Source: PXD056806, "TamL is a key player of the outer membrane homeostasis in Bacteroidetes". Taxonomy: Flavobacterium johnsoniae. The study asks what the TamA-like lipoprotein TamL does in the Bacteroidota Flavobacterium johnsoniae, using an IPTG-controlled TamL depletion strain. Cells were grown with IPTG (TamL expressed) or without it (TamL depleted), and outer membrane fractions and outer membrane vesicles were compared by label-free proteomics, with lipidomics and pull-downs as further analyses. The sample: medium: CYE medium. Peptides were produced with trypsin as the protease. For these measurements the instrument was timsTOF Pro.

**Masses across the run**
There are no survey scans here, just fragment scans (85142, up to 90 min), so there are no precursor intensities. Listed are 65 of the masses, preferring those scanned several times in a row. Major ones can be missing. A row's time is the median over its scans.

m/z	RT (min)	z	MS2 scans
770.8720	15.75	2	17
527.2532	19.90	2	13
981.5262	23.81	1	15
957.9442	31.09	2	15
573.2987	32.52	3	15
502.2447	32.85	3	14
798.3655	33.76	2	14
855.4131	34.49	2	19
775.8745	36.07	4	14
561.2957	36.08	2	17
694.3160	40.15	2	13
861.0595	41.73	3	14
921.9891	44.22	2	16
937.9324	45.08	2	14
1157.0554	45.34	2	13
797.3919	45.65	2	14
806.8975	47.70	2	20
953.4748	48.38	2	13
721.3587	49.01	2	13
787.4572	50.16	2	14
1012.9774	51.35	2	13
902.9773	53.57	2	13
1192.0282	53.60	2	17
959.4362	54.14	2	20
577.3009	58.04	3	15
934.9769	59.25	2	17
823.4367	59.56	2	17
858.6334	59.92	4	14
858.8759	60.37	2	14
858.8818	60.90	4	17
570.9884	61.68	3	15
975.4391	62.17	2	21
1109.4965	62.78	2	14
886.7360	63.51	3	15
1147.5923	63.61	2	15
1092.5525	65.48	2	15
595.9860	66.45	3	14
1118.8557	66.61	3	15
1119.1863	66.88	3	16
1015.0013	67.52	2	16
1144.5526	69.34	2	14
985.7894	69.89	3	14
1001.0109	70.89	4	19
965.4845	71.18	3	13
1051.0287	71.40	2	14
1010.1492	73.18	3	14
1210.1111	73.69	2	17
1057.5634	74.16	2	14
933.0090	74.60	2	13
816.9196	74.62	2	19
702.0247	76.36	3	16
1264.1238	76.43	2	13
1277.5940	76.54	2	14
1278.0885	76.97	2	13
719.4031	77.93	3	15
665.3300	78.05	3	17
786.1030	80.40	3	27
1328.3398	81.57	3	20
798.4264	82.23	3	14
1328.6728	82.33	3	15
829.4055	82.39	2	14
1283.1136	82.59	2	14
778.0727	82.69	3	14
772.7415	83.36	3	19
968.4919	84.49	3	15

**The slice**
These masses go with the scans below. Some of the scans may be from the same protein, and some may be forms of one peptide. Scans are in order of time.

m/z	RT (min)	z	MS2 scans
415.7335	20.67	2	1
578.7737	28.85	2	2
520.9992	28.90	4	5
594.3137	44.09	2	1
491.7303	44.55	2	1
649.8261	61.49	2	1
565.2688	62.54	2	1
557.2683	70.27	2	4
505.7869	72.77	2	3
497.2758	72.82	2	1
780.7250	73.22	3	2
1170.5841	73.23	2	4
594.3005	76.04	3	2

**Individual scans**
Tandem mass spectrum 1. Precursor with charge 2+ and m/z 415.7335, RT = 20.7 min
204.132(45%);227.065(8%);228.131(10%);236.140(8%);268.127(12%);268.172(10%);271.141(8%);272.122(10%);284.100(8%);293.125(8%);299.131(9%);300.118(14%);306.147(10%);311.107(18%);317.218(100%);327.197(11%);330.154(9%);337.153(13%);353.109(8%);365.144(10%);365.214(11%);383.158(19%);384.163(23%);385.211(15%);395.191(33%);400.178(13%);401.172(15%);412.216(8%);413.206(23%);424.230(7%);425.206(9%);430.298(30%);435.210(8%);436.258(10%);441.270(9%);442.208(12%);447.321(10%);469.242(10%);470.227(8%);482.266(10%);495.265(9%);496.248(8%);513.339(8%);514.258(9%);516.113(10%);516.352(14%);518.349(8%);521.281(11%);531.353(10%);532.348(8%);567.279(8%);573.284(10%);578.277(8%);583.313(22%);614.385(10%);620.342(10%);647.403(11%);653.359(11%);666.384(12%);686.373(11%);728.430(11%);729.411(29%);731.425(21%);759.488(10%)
Interpreted peaks: 204.132 [y2+], 272.122 [a3+], 300.118 [b3+], 317.218 [y3+], 365.214 [y7++], 383.158 [b4-H2O+], 401.172 [b4+], 413.206 [N(-17.03)TTL internal], 430.298 [y4+], 496.248 [b5-H2O+], 513.339 [y5-H2O+], 514.258 [b5+], 531.353 [y5+], 614.385 [y6-H2O+], 729.411 [y7+]
Likeliest peptide: TN(-17.03)TTLLGK (toss-up, 40%)
Source protein: Outermembrane protein (SAMN05444388_10461, A0A1M5M656), if the peptide is right

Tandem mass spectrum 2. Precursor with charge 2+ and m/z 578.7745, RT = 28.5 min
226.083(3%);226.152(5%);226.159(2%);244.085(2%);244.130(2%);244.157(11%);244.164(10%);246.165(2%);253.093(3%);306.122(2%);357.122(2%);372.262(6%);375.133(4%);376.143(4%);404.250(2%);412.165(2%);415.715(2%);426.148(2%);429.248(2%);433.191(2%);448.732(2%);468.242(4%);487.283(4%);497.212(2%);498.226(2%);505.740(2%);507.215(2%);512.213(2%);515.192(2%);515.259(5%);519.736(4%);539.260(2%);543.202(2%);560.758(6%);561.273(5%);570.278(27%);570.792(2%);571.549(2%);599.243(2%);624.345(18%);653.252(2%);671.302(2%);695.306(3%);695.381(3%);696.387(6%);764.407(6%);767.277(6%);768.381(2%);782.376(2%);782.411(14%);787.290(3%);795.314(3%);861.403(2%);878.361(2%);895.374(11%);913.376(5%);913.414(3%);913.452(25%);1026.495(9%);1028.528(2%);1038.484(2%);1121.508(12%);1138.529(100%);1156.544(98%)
Interpreted peaks: 226.083 [b2-H2O+], 226.152 [y2-H2O+], 244.164 [y2+], 357.122 [b3-H2O+], 372.262 [y3+], 375.133 [b3+], 487.283 [y4+], 497.212 [b9-NH3++], 505.740 [y9-NH3++], 515.192 [b5-H2O+], 624.345 [y5+], 695.381 [y6+], 764.407 [y7-H2O+], 767.277 [b7-H2O+], 782.411 [y7+], 895.374 [b8-H2O+], 913.376 [b8+], 913.452 [y8+], 1156.544 [precursor+]
Likeliest peptide: ENMSAHDKPK (near certain, 99%)
Source protein: Outermembrane protein (SAMN05444388_10461, A0A1M5M656)

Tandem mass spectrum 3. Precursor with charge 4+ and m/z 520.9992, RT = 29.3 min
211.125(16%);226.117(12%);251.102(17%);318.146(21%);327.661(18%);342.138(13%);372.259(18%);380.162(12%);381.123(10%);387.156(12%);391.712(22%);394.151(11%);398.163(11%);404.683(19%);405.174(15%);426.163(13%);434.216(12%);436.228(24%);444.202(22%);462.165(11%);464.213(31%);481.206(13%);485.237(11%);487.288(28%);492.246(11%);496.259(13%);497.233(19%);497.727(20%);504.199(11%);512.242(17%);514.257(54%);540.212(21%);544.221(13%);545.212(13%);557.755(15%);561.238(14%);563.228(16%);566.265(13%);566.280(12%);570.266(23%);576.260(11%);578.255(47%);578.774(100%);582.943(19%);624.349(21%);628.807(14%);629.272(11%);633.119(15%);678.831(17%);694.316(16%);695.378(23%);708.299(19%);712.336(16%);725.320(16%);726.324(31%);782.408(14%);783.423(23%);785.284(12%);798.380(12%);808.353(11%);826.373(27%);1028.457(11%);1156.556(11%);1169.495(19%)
Relative to scan 2, the neutral mass is about 924.43 Da heavier. The peaks in common include that scan's y3+, y4+, y5+, y6+ and y7+.
Interpreted peaks: 372.259 [y3+], 391.712 [y7++], 404.683 [b7-H2O++], 405.174 [b7-NH3++], 462.165 [ENMS internal], 464.213 [b4+], 487.288 [y4+], 514.257 [y9++], 540.212 [DYNF internal], 561.238 [b5-NH3+], 570.266 [y10-NH3++], 576.260 [b10-NH3++], 578.255 [b5+], 578.774 [y10++], 624.349 [y5+], 678.831 [y12++], 695.378 [y6+], 708.299 [b6-NH3+], 725.320 [b6+], 782.408 [y7+], 798.380 [a7+], 808.353 [b7-H2O+], 826.373 [b7+], 1156.556 [y10+]
Likeliest peptide: GKDYNFTVENMSAHDKPK (near certain, 99%)
Source protein: Outermembrane protein (SAMN05444388_10461, A0A1M5M656)

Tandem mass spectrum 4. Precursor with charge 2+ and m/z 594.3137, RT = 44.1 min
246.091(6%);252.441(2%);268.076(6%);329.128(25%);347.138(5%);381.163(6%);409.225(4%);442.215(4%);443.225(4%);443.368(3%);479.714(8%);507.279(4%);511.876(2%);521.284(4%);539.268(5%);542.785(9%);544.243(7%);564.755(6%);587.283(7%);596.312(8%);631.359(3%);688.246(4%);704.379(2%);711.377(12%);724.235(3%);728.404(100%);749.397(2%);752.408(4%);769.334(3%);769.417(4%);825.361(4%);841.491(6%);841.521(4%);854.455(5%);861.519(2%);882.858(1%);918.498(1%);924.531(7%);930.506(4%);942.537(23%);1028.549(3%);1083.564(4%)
Interpreted peaks: 246.091 [b2+], 329.128 [b3-H2O+], 347.138 [b3+], 442.215 [b4-H2O+], 539.268 [b5-H2O+], 711.377 [y6-NH3+], 728.404 [y6+], 841.491 [y7+], 924.531 [y8-H2O+], 942.537 [y8+]
Likeliest peptide: NMTIPQTNLR (very likely, 90%)
Source protein: Outermembrane protein (SAMN05444388_10461, A0A1M5M656)

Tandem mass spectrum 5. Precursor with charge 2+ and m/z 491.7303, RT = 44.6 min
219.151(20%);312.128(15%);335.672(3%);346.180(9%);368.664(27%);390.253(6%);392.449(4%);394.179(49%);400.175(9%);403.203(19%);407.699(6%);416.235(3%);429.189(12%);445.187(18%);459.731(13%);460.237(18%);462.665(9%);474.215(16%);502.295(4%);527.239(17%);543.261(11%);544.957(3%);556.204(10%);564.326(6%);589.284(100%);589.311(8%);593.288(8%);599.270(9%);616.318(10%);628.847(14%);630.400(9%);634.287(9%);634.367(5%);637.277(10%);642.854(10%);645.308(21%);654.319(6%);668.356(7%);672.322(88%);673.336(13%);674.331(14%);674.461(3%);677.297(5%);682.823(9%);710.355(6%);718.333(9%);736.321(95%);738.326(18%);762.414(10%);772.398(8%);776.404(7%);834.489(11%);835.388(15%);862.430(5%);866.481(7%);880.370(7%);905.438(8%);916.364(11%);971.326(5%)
Interpreted peaks: 219.151 [a2+], 346.180 [y3+], 368.664 [y6++], 394.179 [b3+], 403.203 [y4+], 459.731 [precursor-CH4SO++], 589.284 [y5+], 637.277 [b5+], 672.322 [y6-CH4SO+], 736.321 [y6+], 835.388 [y7+]
Likeliest peptide: FVM(+15.99)WGGNR (near certain, 99%)
Source protein: Outermembrane protein (SAMN05444388_10461, A0A1M5M656)

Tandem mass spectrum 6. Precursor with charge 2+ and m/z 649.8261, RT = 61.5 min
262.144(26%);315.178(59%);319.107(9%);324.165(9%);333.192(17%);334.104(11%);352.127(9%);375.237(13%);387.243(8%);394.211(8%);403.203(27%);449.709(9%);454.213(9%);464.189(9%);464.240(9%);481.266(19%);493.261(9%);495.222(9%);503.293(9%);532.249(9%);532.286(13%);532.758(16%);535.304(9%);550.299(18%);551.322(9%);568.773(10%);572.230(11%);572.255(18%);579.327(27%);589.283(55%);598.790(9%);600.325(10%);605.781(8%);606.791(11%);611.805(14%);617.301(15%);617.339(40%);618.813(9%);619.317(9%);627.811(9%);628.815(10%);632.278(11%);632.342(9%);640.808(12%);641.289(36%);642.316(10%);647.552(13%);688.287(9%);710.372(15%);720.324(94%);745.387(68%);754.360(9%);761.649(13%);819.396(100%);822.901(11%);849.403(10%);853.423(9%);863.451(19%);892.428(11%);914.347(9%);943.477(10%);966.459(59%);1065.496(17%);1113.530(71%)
Relative to scan 5, the neutral mass is about 316.19 Da heavier. The peaks in common include that scan's y4+ and y5+. Moved by the same mass: scan 5's b3+ to 710.372 (b6+ here).
Interpreted peaks: 315.178 [b3-H2O+], 333.192 [b3+], 394.211 [FFV internal], 403.203 [y4+], 572.255 [y5-NH3+], 579.327 [b5+], 589.283 [y5+], 710.372 [b6+], 720.324 [y6+], 819.396 [y7+], 966.459 [y8+], 1113.530 [y9+]
Likeliest peptide: GKFFVMWGGNR (near certain, 99%)
Source protein: Outermembrane protein (SAMN05444388_10461, A0A1M5M656)

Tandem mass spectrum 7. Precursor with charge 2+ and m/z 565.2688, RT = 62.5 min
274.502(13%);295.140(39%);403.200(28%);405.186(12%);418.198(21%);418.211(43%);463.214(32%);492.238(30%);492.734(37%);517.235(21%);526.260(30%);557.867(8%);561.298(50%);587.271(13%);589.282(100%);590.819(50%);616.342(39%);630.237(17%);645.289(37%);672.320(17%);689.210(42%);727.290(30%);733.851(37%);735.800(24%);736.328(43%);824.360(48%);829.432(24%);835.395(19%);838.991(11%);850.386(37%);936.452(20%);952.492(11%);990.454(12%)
Compared with scan 5, this peptide measures about 147.08 Da heavier. Shared peaks include scan 5's y4+, y5+, y6+ and y7+.
Interpreted peaks: 295.140 [b2+], 403.200 [y4+], 418.198 [y7++], 589.282 [y5+], 672.320 [y6-CH4SO+], 736.328 [y6+], 835.395 [y7+]
Likeliest peptide: FFVM(+15.99)WGGNR (near certain, 99%)
Source protein: Outermembrane protein (SAMN05444388_10461, A0A1M5M656)

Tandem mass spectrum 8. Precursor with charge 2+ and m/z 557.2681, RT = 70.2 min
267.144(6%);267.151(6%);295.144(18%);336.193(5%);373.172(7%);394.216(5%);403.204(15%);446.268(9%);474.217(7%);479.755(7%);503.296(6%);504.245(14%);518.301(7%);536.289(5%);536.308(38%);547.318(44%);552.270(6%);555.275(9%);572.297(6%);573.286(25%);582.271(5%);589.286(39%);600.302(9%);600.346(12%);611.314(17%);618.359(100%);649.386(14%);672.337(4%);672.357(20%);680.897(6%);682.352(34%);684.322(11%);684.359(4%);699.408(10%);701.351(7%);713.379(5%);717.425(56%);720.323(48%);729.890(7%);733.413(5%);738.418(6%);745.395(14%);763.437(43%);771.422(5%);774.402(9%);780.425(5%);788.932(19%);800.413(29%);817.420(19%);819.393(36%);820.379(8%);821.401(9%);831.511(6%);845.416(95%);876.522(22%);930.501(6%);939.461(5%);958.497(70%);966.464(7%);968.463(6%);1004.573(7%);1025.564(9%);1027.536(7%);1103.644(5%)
Compared with scan 7, the neutral mass is about 16.00 Da lighter. Shared peaks include that scan's b2+, y4+ and y5+. Shifted by that mass: scan 7's y6+ to 720.323, y7+ to 819.393.
Interpreted peaks: 267.151 [a2+], 295.144 [b2+], 394.216 [b3+], 403.204 [y4+], 589.286 [y5+], 720.323 [y6+], 819.393 [y7+], 966.464 [y8+]
Likeliest peptide: FFVMWGGNR (near certain, 99%)
Source protein: Outermembrane protein (SAMN05444388_10461, A0A1M5M656)

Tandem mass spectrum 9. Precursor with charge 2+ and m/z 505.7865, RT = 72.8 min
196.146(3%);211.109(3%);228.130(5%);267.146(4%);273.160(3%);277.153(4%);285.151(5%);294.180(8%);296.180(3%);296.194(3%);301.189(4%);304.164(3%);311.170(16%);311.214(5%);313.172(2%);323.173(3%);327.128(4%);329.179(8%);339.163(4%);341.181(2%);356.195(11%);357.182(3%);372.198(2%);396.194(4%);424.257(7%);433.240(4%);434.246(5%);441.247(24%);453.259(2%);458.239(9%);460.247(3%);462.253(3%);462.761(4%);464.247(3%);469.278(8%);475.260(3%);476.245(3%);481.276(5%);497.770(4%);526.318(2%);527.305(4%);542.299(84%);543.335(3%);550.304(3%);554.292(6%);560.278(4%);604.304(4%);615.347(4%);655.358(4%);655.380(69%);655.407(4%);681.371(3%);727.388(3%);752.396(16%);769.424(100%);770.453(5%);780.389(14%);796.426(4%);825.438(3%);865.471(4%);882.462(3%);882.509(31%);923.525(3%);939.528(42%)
Interpreted peaks: 277.153 [y2-NH3+], 294.180 [y2+], 311.170 [NIT-H2O internal], 329.179 [NIT internal], 339.163 [b4-NH3+], 356.195 [b4+], 396.194 [TFF internal], 433.240 [y7-NH3++], 441.247 [y3+], 469.278 [b5+], 542.299 [y4+], 655.380 [y5+], 752.396 [y6-NH3+], 769.424 [y6+], 865.471 [y7-NH3+], 882.509 [y7+], 939.528 [y8+]
Likeliest peptide: AGLNITFFK (near certain, 99%)
Source protein: Outermembrane protein (SAMN05444388_10461, A0A1M5M656)

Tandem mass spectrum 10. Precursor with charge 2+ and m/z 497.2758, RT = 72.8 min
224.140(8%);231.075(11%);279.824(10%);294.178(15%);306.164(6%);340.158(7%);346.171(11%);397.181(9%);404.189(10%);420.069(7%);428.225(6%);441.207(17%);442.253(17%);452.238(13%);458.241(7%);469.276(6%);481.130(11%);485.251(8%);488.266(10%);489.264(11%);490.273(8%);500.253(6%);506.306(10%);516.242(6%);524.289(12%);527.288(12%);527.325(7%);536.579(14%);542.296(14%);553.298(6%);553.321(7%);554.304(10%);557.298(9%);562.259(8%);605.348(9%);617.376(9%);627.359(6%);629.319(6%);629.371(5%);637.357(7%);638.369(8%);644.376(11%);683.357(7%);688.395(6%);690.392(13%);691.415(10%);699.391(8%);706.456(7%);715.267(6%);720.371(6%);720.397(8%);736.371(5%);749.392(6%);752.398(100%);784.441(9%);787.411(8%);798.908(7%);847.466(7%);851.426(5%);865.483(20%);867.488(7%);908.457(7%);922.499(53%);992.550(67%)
Compared with scan 9, the neutral mass is about 17.02 Da lighter. Recurring here: scan 9's y2+ and y4+. Shifted by that mass: scan 9's y6+ to 752.398, y7+ to 865.483, y8+ to 922.499.
Interpreted peaks: 224.140 [b3-H2O+], 294.178 [y2+], 488.266 [precursor-H2O++], 524.289 [y4-H2O+], 542.296 [y4+], 553.298 [b6+], 752.398 [y6+], 847.466 [y7-H2O+], 865.483 [y7+], 922.499 [y8+]
Likeliest peptide: AGLN(-17.03)ITFFK (likely, 75%)
Source protein: Outermembrane protein (SAMN05444388_10461, A0A1M5M656), if the peptide is right

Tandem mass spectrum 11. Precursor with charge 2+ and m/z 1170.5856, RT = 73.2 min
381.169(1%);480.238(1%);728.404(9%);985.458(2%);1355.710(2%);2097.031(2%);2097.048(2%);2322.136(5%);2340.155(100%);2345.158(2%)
Interpreted peaks: 381.169 [b3+], 480.238 [b4+], 728.404 [y6+], 985.458 [b8+], 1355.710 [y12+], 2097.048 [y18+], 2340.155 [precursor+]
Likeliest peptide: GWHVDYINPANMTIPQTNLR (very likely, 90%)
Source protein: Outermembrane protein (SAMN05444388_10461, A0A1M5M656)

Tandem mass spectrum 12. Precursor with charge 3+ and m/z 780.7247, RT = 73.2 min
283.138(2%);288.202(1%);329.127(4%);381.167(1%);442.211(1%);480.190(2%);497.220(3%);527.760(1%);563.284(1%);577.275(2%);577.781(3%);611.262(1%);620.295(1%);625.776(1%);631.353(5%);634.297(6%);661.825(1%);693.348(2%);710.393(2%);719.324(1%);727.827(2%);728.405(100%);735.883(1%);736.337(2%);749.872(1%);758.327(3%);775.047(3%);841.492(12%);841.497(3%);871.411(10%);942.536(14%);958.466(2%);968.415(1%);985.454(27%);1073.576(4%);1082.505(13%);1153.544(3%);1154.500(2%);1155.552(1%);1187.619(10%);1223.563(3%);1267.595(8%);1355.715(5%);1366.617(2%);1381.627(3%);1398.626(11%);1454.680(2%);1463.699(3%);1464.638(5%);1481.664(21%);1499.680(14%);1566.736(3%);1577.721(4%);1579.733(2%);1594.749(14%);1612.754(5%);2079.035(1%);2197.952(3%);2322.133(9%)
The same neutral mass as scan 11, in a different charge state and at about the same time. The peaks in common include that scan's b3+, b8+, y6+ and y12+.
Interpreted peaks: 283.138 [NPA internal], 288.202 [y2+], 381.167 [b3+], 577.275 [b10++], 631.353 [y5+], 634.297 [b11++], 710.393 [y6-H2O+], 728.405 [y6+], 758.327 [b6+], 775.047 [precursor-NH3+++], 841.492 [y7+], 871.411 [b7+], 942.536 [y8+], 985.454 [b8+], 1073.576 [y9+], 1082.505 [b9+], 1153.544 [b10+], 1187.619 [y10+], 1267.595 [b11+], 1355.715 [y12+], 1398.626 [b12+], 1481.664 [b13-H2O+], 1499.680 [b13+], 1594.749 [b14-H2O+], 1612.754 [b14+], 2079.035 [y18-H2O+]
Likeliest peptide: GWHVDYINPANMTIPQTNLR (near certain, 99%)
Source protein: Outermembrane protein (SAMN05444388_10461, A0A1M5M656)

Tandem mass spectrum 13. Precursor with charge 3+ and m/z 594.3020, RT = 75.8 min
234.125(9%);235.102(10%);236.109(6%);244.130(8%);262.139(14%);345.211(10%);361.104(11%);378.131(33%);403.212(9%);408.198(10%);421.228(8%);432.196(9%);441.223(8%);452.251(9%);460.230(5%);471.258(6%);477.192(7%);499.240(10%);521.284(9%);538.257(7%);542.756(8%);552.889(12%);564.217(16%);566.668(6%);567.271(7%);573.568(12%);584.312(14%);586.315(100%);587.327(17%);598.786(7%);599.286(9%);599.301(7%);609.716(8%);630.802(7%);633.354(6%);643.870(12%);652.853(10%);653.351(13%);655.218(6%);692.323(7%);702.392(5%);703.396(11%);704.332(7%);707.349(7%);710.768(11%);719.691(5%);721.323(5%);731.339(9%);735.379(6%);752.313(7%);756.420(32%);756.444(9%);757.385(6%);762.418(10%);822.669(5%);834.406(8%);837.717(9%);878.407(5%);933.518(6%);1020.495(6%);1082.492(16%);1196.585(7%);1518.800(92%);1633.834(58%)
Interpreted peaks: 244.130 [y2-H2O+], 262.139 [y2+], 378.131 [b3+], 452.251 [y8++], 471.258 [y4-H2O+], 477.192 [b4+], 586.315 [y5+], 652.853 [y11++], 653.351 [y11++ M+1], 692.323 [b6+], 702.392 [y12++], 756.420 [y7+], 878.407 [b7+], 1082.492 [b9+], 1518.800 [y13+], 1633.834 [y14+]
Likeliest peptide: FDDVSKWFGLPNIDK (near certain, 99%)
Source protein: Outermembrane protein (SAMN05444388_10461, A0A1M5M656)

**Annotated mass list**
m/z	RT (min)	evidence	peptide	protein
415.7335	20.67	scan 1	TN(-17.03)TTLLGK (only a guess)	Outermembrane protein (A0A1M5M656), if the peptide is right
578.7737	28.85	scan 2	ENMSAHDKPK	Outermembrane protein (A0A1M5M656)
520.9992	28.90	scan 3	GKDYNFTVENMSAHDKPK	Outermembrane protein (A0A1M5M656)
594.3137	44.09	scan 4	NMTIPQTNLR	Outermembrane protein (A0A1M5M656)
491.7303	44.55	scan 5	FVM(+15.99)WGGNR	Outermembrane protein (A0A1M5M656)
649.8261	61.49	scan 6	GKFFVMWGGNR	Outermembrane protein (A0A1M5M656)
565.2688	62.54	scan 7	FFVM(+15.99)WGGNR	Outermembrane protein (A0A1M5M656)
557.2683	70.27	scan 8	FFVMWGGNR	Outermembrane protein (A0A1M5M656)
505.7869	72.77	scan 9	AGLNITFFK	Outermembrane protein (A0A1M5M656)
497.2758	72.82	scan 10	AGLN(-17.03)ITFFK (uncertain)	Outermembrane protein (A0A1M5M656), if the peptide is right
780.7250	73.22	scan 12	GWHVDYINPANMTIPQTNLR	Outermembrane protein (A0A1M5M656)
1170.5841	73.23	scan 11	GWHVDYINPANMTIPQTNLR	Outermembrane protein (A0A1M5M656)
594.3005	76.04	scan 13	FDDVSKWFGLPNIDK	Outermembrane protein (A0A1M5M656)

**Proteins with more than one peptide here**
- Scans 2, 3, 4, 5, 6, 7, 8, 9, 11, 12 and 13: 9 peptides of Outermembrane protein (SAMN05444388_10461, A0A1M5M656). These scans cover residues 34-44, 56-93, 190-204 and 246-254 of its 301 residues. Scans 1 and 10 may belong here too.